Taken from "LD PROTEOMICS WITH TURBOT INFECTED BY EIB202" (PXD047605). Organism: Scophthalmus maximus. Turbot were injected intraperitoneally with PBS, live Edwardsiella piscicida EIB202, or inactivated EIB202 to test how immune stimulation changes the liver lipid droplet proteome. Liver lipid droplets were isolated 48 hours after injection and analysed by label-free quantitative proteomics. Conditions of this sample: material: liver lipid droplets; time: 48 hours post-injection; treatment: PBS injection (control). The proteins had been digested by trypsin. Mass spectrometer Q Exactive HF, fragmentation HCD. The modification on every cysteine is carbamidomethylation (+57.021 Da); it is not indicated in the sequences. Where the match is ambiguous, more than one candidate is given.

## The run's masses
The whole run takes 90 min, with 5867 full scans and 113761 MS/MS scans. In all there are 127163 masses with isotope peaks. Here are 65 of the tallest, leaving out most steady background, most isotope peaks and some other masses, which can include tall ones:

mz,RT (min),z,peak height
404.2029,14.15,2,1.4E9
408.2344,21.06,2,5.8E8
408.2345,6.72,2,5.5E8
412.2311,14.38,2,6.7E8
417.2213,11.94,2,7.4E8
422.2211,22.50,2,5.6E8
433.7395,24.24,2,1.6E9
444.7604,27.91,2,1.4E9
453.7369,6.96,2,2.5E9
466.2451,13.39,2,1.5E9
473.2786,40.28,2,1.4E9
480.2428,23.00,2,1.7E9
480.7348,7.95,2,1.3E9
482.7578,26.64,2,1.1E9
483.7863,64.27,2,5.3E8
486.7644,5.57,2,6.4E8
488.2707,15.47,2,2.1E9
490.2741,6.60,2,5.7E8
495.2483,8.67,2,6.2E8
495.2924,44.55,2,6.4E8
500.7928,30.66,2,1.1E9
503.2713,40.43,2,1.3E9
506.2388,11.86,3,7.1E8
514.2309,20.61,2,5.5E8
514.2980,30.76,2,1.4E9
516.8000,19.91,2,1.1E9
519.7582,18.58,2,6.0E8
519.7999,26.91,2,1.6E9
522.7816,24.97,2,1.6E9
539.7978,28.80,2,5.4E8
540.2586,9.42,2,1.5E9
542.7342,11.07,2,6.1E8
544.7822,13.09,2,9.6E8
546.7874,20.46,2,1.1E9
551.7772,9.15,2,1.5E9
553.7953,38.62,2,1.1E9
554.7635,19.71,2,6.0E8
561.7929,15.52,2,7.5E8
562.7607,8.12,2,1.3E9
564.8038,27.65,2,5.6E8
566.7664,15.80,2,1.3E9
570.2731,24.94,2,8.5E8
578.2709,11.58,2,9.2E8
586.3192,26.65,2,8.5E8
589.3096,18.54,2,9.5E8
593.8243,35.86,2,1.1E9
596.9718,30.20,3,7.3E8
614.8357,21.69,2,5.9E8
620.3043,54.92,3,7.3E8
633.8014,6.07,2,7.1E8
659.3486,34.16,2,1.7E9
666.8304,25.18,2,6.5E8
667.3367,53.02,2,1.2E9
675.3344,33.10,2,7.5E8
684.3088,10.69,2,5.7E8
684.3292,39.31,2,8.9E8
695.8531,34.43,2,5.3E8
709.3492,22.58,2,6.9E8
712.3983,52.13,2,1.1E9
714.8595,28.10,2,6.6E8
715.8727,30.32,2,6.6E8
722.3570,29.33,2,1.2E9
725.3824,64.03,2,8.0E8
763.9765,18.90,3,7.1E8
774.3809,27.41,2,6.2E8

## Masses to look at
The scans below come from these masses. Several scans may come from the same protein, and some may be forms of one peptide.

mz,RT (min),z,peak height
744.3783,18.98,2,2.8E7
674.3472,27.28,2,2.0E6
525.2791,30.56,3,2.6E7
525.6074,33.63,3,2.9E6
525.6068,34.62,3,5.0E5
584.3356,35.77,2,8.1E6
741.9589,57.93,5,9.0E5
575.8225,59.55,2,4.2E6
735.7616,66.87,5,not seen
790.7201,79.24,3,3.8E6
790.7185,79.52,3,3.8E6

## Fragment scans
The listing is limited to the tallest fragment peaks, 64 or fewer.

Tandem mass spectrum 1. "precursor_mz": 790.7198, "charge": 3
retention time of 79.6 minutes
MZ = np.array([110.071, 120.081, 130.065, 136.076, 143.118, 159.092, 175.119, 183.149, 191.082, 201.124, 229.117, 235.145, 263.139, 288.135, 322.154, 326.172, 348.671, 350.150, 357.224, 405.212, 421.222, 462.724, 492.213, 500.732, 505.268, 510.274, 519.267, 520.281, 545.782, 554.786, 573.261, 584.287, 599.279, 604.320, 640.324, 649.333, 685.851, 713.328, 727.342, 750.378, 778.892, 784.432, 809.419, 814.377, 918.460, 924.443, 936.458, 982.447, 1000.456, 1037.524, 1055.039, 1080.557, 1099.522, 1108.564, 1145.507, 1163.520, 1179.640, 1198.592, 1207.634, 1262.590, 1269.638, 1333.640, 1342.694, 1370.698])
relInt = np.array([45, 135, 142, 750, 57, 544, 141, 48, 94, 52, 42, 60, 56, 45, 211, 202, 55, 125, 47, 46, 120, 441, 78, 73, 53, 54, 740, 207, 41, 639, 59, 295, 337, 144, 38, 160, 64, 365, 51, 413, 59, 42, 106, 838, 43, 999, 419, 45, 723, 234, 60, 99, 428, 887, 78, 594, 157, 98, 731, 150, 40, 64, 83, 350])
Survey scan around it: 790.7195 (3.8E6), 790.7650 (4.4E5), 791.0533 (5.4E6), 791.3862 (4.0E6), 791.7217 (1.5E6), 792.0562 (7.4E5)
Fragment assignments: y(1) (175.12), y(2) (322.15), y(3) (421.22), y(4) (584.29), y(5) (713.33), y(6) (814.38), y(7) (1000.46), y(7)²⁺ (500.73), y(8) (1163.52), y(9) (1262.59), b(5) (599.28), b(6)²⁺ (348.67), b(7) (809.42), b(7)²⁺ (405.21), b(8) (924.44), b(8)²⁺ (462.72), b(9) (1037.52), b(9)²⁺ (519.27), b(10) (1108.56), b(10)²⁺ (554.79), b(11) (1207.63), b(11)²⁺ (604.32), b(12) (1370.70), b(12)²⁺ (685.85), b(13)²⁺ (778.89), y(3)-CH4SO (357.22), y(5)-CH4SO (649.33), y(6)-CH4SO (750.38), y(7)-CH4SO (936.46), y(7)-H2O (982.45), y(8)-CH4SO (1099.52), y(8)-H2O (1145.51), y(8)-H2O²⁺ (573.26), y(9)-CH4SO (1198.59), b(10)-H2O²⁺ (545.78), a(11) (1179.64), a(12) (1342.69), internal LD-CO (201.12), internal LD (229.12), internal VY-CO (235.15), internal VY (263.14), internal WT (288.14), internal PLD (326.17), internal YW (350.15), immonium Y (136.08), immonium W (159.09)
Assignment: DRPTEPLDLAVYWTEYVM(ox)R, confident, 99%
From: glucuronosyltransferase (LOC118311775, A0A8D3ANA1)

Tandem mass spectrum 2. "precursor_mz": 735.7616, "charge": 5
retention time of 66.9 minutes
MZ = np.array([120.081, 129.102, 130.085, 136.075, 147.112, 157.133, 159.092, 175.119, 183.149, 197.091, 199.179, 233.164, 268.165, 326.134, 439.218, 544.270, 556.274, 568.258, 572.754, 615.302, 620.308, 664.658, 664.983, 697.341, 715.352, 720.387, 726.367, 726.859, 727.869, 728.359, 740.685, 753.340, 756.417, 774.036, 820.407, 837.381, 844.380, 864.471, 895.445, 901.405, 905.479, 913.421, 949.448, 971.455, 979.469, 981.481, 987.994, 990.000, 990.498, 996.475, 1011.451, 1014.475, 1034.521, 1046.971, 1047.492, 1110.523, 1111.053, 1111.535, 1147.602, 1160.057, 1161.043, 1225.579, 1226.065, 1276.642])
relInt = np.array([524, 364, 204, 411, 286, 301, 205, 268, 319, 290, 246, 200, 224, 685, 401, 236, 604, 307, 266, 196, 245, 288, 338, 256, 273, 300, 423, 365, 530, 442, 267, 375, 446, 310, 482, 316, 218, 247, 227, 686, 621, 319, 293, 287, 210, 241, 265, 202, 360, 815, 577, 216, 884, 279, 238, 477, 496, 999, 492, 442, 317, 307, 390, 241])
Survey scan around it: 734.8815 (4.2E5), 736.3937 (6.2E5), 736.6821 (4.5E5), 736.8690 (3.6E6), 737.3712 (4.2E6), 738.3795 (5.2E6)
Fragment assignments: y(1) (147.11), y(5) (544.27), y(8) (844.38), y(9) (901.41), y(10) (1014.48), y(11) (1111.54), y(11)²⁺ (556.27), y(14)²⁺ (727.87), b(10) (979.47), b(12)²⁺ (620.31), b(19)²⁺ (996.48), b(19)³⁺ (664.66), b(21)²⁺ (1110.52), b(21)³⁺ (740.69), b(22)²⁺ (1160.06), b(23)²⁺ (1225.58), y(1)-H2O (129.10), y(1)-NH3 (130.09), internal PLG (268.17), immonium F (120.08)
Assignment: AFITHAGSHGLFEGLCHGVPMVMLPLGGDQPDNAK with an M+1 precursor, probable, 90%
From: glucuronosyltransferase (LOC118311775, A0A8D3ANA1)

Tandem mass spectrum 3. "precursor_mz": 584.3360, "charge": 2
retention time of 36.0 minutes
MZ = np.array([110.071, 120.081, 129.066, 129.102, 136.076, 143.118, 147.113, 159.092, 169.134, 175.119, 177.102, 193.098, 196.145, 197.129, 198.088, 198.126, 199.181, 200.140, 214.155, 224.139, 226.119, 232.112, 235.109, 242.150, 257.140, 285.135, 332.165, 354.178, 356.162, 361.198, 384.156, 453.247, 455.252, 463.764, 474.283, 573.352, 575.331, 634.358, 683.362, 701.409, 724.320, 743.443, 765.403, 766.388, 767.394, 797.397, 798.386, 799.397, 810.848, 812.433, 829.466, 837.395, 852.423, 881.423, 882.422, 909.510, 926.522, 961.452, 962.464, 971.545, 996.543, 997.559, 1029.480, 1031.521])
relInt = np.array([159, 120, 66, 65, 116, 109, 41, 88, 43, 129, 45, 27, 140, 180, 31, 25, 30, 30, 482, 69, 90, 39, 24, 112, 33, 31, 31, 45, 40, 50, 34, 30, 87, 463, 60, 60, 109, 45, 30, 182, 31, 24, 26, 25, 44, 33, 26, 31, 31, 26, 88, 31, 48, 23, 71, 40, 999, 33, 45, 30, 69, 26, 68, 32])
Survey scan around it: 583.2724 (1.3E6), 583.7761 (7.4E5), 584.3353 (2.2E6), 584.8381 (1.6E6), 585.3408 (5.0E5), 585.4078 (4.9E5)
Fragment assignments: y(1) (175.12), y(2) (361.20), y(3) (474.28), y(4) (573.35), y(5) (701.41), y(6) (829.47), y(7) (926.52), y(7)²⁺ (463.76), b(2) (242.15), y(7)-NH3²⁺ (455.25), b(2)-H2O (224.14), a(2) (214.16), p-H2O²⁺ (575.33), internal PQ-CO (198.13), internal PQ (226.12), internal PQQ (354.18), internal PQQV (453.25), immonium W (159.09)
Assignment: QIPQQVIWR, confident, 99%
From: glucuronosyltransferase (LOC118311775, A0A8D3ANA1)

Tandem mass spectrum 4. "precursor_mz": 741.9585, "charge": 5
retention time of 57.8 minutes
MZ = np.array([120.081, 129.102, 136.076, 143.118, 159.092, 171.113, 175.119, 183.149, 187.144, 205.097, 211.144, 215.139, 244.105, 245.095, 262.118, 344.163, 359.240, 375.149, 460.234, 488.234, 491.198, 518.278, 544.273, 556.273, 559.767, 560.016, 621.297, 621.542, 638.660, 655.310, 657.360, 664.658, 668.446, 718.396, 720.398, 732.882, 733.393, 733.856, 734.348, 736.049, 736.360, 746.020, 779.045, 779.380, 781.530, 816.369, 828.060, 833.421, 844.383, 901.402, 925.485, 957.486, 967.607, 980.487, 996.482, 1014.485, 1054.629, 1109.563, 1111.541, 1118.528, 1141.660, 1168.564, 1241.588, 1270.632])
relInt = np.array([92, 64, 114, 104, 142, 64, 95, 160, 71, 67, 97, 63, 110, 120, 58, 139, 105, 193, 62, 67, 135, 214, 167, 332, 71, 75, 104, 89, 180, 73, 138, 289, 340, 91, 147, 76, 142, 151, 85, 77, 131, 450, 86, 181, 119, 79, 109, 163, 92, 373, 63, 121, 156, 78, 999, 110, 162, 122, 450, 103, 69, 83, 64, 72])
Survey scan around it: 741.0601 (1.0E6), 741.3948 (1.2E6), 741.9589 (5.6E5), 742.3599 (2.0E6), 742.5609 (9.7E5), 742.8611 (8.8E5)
Fragment assignments: y(5) (544.27), y(8) (844.38), y(9) (901.40), y(10) (1014.49), y(11) (1111.54), y(11)²⁺ (556.27), b(19)²⁺ (996.48), b(19)³⁺ (664.66), b(21)²⁺ (1118.53), b(21)³⁺ (746.02), b(22)³⁺ (779.05), b(23)²⁺ (1241.59), b(23)³⁺ (828.06), y(1)-H2O (129.10), y(6)-NH3 (655.31), internal GL-CO (143.12), internal GL (171.11), internal LP-CO (183.15), internal IT-CO (187.14), internal LP (211.14), internal IT (215.14), internal PM(ox) (245.10), internal VPM(ox) (344.16), internal PM(ox)VM(ox) (491.20), immonium F (120.08), b(22)³⁺ M+1 (779.38)
Assignment: AFITHAGSHGLFEGLCHGVPM(ox)VM(ox)LPLGGDQPDNAK, probable, 90%
From: glucuronosyltransferase (LOC118311775, A0A8D3ANA1)

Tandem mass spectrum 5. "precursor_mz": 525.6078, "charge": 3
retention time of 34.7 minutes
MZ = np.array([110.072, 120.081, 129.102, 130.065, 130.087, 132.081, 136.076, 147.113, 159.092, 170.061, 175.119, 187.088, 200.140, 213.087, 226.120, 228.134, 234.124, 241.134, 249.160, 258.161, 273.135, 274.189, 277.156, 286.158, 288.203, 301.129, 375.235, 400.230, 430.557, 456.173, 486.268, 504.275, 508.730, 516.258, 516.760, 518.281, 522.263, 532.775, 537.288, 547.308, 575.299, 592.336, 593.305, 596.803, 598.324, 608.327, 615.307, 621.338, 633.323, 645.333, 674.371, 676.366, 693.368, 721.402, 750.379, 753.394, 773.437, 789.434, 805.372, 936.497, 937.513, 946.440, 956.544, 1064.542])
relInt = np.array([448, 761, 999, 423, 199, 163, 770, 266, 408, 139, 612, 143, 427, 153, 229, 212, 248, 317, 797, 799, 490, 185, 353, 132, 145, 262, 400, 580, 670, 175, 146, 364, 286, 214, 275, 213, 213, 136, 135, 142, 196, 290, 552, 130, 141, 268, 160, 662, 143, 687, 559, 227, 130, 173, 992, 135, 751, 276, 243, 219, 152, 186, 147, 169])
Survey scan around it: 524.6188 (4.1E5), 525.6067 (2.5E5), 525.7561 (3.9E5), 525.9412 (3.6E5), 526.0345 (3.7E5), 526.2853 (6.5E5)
Fragment assignments: y(1) (175.12), y(4) (400.23), y(5) (537.29), y(6) (608.33), y(7) (721.40), y(10) (1064.54), y(10)²⁺ (532.78), y(11)²⁺ (596.80), y(12)²⁺ (645.33), y(12)³⁺ (430.56), b(2) (286.16), a(2) (258.16), internal PGA (226.12), internal PQN(deam)D (456.17), immonium H (110.07), immonium W (159.09)
Assignment: WVPQN(deam)DLLAHPGAR, probable, 95%
From: glucuronosyltransferase (LOC118311775, A0A8D3ANA1)

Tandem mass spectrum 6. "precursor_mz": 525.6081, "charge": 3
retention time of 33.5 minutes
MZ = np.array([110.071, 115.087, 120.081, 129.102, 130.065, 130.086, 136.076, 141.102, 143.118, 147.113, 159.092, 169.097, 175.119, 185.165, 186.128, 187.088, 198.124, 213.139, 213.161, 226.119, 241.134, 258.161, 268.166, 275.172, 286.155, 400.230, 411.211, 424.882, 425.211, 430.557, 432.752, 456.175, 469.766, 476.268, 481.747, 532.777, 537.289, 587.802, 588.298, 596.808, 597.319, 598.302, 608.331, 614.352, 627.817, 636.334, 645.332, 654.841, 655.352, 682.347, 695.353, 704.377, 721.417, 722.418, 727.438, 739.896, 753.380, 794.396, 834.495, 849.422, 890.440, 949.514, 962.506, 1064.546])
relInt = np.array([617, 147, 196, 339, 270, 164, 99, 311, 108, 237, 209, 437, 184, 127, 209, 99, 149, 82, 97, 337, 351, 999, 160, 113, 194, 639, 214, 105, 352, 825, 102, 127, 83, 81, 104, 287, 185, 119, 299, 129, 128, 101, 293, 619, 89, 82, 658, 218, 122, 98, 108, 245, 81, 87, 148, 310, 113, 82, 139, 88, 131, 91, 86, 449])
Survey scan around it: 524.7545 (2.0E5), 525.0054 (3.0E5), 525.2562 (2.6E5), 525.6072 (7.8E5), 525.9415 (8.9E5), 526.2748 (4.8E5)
Same precursor as scan 5. Shared peaks include scan 5's y(5), y(6), y(7), y(10), y(10)²⁺, y(11)²⁺, y(12)²⁺ and y(12)³⁺.
Fragment assignments: y(1) (175.12), y(4) (400.23), y(5) (537.29), y(6) (608.33), y(7) (721.42), y(8) (834.50), y(9) (949.51), y(10) (1064.55), y(10)²⁺ (532.78), y(11)²⁺ (596.81), y(12)²⁺ (645.33), y(12)³⁺ (430.56), b(2) (286.16), b(10)²⁺ (588.30), y(7)-NH3 (704.38), y(11)-H2O²⁺ (587.80), y(12)-H2O²⁺ (636.33), b(11)-H2O²⁺ (627.82), a(2) (258.16), internal PQ-CO (198.12), internal PQ (226.12), internal PQN(deam)D (456.18), immonium H (110.07), immonium W (159.09)
Assignment: WVPQN(deam)DLLAHPGAR, confident, 98%
From: glucuronosyltransferase (LOC118311775, A0A8D3ANA1)

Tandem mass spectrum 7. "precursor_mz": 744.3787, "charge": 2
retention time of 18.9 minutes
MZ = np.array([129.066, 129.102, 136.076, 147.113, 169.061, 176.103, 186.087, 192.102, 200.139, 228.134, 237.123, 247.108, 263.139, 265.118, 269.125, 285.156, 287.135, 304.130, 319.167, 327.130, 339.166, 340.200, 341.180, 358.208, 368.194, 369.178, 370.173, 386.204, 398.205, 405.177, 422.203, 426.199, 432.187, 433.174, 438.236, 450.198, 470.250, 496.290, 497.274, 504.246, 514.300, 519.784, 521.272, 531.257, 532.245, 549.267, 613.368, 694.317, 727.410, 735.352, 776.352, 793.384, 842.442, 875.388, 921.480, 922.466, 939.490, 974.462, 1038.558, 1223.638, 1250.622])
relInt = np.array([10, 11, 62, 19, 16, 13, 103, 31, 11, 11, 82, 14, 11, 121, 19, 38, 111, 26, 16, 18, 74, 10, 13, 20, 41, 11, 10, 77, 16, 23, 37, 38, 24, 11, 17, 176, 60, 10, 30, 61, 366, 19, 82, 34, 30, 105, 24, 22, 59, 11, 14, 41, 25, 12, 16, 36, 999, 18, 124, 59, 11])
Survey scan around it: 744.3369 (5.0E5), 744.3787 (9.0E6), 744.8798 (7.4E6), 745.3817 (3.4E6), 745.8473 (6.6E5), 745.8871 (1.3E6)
Fragment assignments: y(1) (147.11), y(5) (514.30), y(6) (613.37), y(7) (727.41), y(8) (842.44), y(9) (939.49), y(9)²⁺ (470.25), y(10) (1038.56), y(10)²⁺ (519.78), y(12) (1223.64), b(2) (265.12), b(4) (450.20), b(5) (549.27), b(8) (875.39), b(9) (974.46), y(1)-H2O (129.10), y(5)-NH3 (497.27), y(9)-H2O (921.48), y(9)-NH3 (922.47), b(2)-H2O (247.11), b(3)-H2O (304.13), b(4)-H2O (432.19), b(4)-NH3 (433.17), b(5)-H2O (531.26), b(5)-NH3 (532.25), a(2) (237.12), a(4) (422.20), a(5) (521.27), internal GQ (186.09), internal QV-CO (200.14), internal QV (228.13), internal PGN (269.13), internal GQV (285.16), internal TGQ (287.14), internal PDN (327.13), internal NVPG (368.19), internal TGQV (386.20), internal VPDN (426.20), immonium Y (136.08)
Assignment: YTGQVPDNVPGNVK, confident, 99%
From: glucuronosyltransferase (LOC118311775, A0A8D3ANA1)

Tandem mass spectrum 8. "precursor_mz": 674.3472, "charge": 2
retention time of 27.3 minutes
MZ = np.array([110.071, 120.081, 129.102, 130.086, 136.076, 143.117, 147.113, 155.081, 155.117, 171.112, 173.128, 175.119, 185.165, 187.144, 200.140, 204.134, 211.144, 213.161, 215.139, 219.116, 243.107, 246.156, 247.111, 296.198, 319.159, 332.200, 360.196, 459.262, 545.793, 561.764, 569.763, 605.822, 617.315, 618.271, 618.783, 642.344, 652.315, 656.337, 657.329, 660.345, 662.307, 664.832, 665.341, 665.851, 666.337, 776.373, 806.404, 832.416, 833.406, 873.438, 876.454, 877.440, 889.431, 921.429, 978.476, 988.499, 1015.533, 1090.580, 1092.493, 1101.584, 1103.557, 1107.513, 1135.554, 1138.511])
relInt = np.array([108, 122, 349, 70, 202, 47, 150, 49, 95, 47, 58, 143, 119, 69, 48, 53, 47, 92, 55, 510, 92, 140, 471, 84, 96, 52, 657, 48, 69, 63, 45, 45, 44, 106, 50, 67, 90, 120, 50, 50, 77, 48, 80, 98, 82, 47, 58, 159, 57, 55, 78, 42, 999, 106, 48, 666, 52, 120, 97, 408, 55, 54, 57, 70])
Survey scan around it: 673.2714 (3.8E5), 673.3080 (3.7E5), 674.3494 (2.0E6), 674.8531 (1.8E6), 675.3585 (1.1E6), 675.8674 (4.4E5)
Fragment assignments: y(1) (175.12), y(5) (662.31), y(7) (832.42), y(8) (889.43), y(9) (988.50), y(10) (1101.58), b(2) (247.11), b(3) (360.20), b(4) (459.26), b(3)-CH4SO (296.20), a(2) (219.12), a(3) (332.20), p-H2O²⁺ (665.34), internal GI-CO (143.12), internal GI (171.11), internal VL-CO (185.17), internal VL (213.16)
Assignment: M(ox)VLVGGINCNVR, confident, 99%
From: glucuronosyltransferase (LOC118311775, A0A8D3ANA1)

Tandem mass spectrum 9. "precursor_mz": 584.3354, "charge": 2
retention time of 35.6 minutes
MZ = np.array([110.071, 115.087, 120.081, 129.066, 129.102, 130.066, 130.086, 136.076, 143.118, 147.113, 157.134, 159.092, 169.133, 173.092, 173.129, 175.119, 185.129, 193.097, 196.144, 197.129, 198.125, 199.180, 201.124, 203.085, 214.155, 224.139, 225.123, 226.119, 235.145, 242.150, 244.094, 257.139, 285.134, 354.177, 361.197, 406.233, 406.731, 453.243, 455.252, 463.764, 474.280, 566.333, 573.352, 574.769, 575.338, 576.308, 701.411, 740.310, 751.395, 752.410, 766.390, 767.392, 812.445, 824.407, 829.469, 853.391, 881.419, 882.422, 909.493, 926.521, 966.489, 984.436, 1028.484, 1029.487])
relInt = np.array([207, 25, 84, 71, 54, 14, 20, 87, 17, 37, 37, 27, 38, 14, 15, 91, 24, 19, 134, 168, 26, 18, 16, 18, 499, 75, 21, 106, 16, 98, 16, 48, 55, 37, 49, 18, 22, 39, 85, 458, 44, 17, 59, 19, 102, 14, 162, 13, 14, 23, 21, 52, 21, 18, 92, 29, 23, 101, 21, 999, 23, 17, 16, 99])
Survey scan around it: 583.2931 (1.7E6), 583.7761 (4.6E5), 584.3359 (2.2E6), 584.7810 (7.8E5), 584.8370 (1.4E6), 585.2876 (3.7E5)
The same precursor as scan 3 and at about the same time. The peaks in common include that scan's y(1), y(2), y(3), y(4), y(5), y(6), y(7) and y(7)²⁺.
Fragment assignments: y(1) (175.12), y(2) (361.20), y(3) (474.28), y(4) (573.35), y(5) (701.41), y(6) (829.47), y(7) (926.52), y(7)²⁺ (463.76), b(2) (242.15), y(6)-NH3 (812.45), y(7)-NH3 (909.49), y(7)-NH3²⁺ (455.25), b(2)-H2O (224.14), b(2)-NH3 (225.12), a(2) (214.16), internal PQ-CO (198.13), internal PQ (226.12), internal PQQ (354.18), internal PQQV (453.24), internal PQQVI (566.33), internal PQQVIW (752.41), immonium W (159.09)
Assignment: QIPQQVIWR, confident, 99%
From: glucuronosyltransferase (LOC118311775, A0A8D3ANA1)

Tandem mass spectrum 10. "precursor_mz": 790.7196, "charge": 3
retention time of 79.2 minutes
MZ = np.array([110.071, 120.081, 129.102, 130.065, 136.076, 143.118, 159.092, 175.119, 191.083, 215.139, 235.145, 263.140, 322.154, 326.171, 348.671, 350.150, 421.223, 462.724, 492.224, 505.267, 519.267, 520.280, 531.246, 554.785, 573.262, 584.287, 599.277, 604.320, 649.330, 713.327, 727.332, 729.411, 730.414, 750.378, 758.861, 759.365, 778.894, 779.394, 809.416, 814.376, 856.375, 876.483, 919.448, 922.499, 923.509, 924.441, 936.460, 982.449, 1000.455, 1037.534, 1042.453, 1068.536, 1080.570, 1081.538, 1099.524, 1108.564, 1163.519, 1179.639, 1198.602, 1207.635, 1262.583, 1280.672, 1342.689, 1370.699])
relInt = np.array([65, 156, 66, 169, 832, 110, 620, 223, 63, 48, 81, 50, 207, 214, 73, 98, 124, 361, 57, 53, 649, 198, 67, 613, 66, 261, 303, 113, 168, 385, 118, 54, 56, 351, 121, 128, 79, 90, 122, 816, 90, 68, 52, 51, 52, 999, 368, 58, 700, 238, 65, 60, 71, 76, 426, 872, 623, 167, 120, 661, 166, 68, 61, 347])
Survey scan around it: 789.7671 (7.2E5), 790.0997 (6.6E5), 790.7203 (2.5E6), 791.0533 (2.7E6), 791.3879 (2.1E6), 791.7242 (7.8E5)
The same precursor as scan 1 and at about the same time. The peaks in common include that scan's y(2), y(3), y(4), y(5), y(6), y(7), y(8) and y(9).
Fragment assignments: y(1) (175.12), y(2) (322.15), y(3) (421.22), y(4) (584.29), y(5) (713.33), y(6) (814.38), y(7) (1000.46), y(8) (1163.52), y(9) (1262.58), b(5) (599.28), b(6)²⁺ (348.67), b(7) (809.42), b(8) (924.44), b(8)²⁺ (462.72), b(9) (1037.53), b(9)²⁺ (519.27), b(10) (1108.56), b(10)²⁺ (554.79), b(11) (1207.64), b(11)²⁺ (604.32), b(12) (1370.70), b(13)²⁺ (778.89), y(5)-CH4SO (649.33), y(6)-CH4SO (750.38), y(7)-CH4SO (936.46), y(7)-H2O (982.45), y(8)-CH4SO (1099.52), y(8)-H2O²⁺ (573.26), a(10) (1080.57), a(11) (1179.64), internal VY-CO (235.15), internal VY (263.14), internal PLD (326.17), internal YW (350.15), immonium Y (136.08), immonium W (159.09), b(13)²⁺ M+1 (779.39)
Assignment: DRPTEPLDLAVYWTEYVM(ox)R, confident, 99%
From: glucuronosyltransferase (LOC118311775, A0A8D3ANA1)

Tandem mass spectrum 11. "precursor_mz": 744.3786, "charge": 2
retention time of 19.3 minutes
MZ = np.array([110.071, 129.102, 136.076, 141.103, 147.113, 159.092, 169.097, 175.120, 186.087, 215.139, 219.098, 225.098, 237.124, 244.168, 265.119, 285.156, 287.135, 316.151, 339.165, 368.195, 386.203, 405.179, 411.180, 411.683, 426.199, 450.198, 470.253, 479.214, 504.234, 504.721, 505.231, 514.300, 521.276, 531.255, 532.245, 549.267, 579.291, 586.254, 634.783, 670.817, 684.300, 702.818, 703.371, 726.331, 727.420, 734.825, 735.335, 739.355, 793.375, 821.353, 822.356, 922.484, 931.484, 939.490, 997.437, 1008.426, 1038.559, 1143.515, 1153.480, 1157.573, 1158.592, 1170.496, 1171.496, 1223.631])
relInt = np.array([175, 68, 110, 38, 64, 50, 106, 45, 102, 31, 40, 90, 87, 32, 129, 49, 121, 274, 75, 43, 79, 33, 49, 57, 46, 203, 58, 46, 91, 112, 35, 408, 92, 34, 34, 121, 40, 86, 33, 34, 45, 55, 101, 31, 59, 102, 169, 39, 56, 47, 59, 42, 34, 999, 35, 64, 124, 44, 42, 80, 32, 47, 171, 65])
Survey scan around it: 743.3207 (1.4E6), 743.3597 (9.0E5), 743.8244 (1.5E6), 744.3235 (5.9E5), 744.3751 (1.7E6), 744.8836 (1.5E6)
The same precursor as scan 7 and at about the same time. The peaks in common include scan 7's b(4), b(5), y(1), y(5), y(9), y(9)²⁺, y(10) and y(12).
Fragment assignments: y(1) (147.11), y(5) (514.30), y(9) (939.49), y(9)²⁺ (470.25), y(10) (1038.56), y(12) (1223.63), b(2) (265.12), b(4) (450.20), b(5) (549.27), y(1)-H2O (129.10), b(5)-H2O (531.26), b(5)-NH3 (532.25), a(2) (237.12), internal GQ (186.09), internal GQV (285.16), internal TGQ (287.14), internal NVPG (368.20), internal TGQV (386.20), internal VPDN (426.20), immonium Y (136.08)
Assignment: YTGQVPDNVPGNVK, probable, 90%
From: glucuronosyltransferase (LOC118311775, A0A8D3ANA1)

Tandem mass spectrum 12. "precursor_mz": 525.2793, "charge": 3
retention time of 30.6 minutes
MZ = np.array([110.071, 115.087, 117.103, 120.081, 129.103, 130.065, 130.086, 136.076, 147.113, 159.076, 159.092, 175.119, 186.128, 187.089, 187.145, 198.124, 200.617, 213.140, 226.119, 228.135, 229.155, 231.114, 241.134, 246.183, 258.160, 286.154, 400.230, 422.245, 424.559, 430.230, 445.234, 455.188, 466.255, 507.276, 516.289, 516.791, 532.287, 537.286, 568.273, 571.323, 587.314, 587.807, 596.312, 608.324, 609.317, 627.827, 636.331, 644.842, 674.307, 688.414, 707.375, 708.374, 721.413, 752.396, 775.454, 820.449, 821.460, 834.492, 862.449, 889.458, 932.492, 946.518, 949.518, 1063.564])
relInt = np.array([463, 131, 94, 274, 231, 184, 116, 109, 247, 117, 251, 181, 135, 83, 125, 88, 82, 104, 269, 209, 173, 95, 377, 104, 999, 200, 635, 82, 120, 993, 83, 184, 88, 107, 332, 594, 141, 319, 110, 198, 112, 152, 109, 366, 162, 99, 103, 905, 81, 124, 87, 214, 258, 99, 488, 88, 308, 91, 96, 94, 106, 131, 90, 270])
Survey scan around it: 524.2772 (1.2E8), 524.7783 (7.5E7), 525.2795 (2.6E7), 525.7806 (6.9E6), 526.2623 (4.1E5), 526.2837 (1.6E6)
Compared with scan 5, the neutral mass is about 0.99 Da lighter. Shared peaks include scan 5's b(2), y(1), y(4), y(5), y(6) and y(7). Shifted by that mass, divided by the ion's charge: scan 5's y(10) to 1063.56, y(10)²⁺ to 532.29, y(11)²⁺ to 596.31, y(12)²⁺ to 644.84, y(12)³⁺ to 430.23.
Fragment assignments: y(1) (175.12), y(4) (400.23), y(4)²⁺ (200.62), y(5) (537.29), y(6) (608.32), y(7) (721.41), y(8) (834.49), y(9) (949.52), y(10) (1063.56), y(10)²⁺ (532.29), y(11)²⁺ (596.31), y(12)²⁺ (644.84), y(12)³⁺ (430.23), b(2) (286.15), b(10)²⁺ (587.81), b(11)²⁺ (636.33), y(9)-NH3 (932.49), y(9)-H2O²⁺ (466.26), y(11)-H2O²⁺ (587.31), b(11)-NH3²⁺ (627.83), a(2) (258.16), internal PQ-CO (198.12), internal PQ (226.12), internal PQND (455.19), internal PQNDL (568.27), immonium H (110.07), immonium W (159.09)
Assignment: WVPQNDLLAHPGAR, confident, 99%
From: glucuronosyltransferase (LOC118311775, A0A8D3ANA1)

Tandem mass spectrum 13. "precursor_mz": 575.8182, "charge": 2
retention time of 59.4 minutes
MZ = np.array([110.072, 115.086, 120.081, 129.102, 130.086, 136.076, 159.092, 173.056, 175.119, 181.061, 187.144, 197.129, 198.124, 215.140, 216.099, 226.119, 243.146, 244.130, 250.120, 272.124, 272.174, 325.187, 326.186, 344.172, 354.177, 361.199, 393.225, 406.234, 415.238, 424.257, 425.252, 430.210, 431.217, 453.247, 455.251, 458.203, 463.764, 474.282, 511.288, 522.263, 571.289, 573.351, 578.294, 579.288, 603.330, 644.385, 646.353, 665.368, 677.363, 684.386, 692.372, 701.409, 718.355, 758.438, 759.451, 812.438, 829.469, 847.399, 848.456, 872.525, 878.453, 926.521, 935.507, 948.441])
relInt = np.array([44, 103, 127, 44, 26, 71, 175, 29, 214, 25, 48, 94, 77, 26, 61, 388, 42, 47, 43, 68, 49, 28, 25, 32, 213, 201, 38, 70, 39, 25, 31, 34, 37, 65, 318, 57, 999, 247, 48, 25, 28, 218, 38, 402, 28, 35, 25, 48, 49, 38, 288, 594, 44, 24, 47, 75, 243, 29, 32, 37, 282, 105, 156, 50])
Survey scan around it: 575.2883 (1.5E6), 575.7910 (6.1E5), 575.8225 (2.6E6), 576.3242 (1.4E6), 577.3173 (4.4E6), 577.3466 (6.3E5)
Relative to scan 9, the neutral mass is about 17.03 Da lighter. Recurring here: scan 9's y(1), y(2), y(3), y(4), y(5), y(6), y(7) and y(7)²⁺.
Fragment assignments: y(1) (175.12), y(2) (361.20), y(3) (474.28), y(4) (573.35), y(5) (701.41), y(6) (829.47), y(6)²⁺ (415.24), y(7) (926.52), y(7)²⁺ (463.76), b(5) (578.29), b(6) (677.36), y(2)-NH3 (344.17), y(5)-NH3 (684.39), y(6)-NH3 (812.44), y(7)-NH3²⁺ (455.25), a(2) (197.13), internal PQ-CO (198.12), internal PQ (226.12), internal PQQ (354.18), internal PQQV (453.25), immonium W (159.09)
Assignment: (pyro)-QIPQQVIWR, probable, 90%
From: glucuronosyltransferase (LOC118311775, A0A8D3ANA1)

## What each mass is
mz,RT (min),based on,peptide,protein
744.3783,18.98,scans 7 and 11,YTGQVPDNVPGNVK,glucuronosyltransferase (A0A8D3ANA1)
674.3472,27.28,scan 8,M(ox)VLVGGINCNVR,glucuronosyltransferase (A0A8D3ANA1)
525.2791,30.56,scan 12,WVPQNDLLAHPGAR,glucuronosyltransferase (A0A8D3ANA1)
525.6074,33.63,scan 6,WVPQN(deam)DLLAHPGAR,glucuronosyltransferase (A0A8D3ANA1)
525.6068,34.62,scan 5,WVPQN(deam)DLLAHPGAR,glucuronosyltransferase (A0A8D3ANA1)
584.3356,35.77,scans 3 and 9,QIPQQVIWR,glucuronosyltransferase (A0A8D3ANA1)
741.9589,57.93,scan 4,AFITHAGSHGLFEGLCHGVPM(ox)VM(ox)LPLGGDQPDNAK,glucuronosyltransferase (A0A8D3ANA1)
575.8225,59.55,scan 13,(pyro)-QIPQQVIWR,glucuronosyltransferase (A0A8D3ANA1)
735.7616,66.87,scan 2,AFITHAGSHGLFEGLCHGVPMVMLPLGGDQPDNAK with an M+1 precursor,glucuronosyltransferase (A0A8D3ANA1)
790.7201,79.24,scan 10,DRPTEPLDLAVYWTEYVM(ox)R,glucuronosyltransferase (A0A8D3ANA1)
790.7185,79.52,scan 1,DRPTEPLDLAVYWTEYVM(ox)R,glucuronosyltransferase (A0A8D3ANA1)

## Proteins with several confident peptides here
- Scans 1, 2, 3, 4, 5, 6, 7, 8, 9, 10, 11, 12 and 13: 6 peptides of glucuronosyltransferase (LOC118311775, A0A8D3ANA1). These scans cover residues 319-330, 373-395, 399-447 and 494-512 of its 569 residues.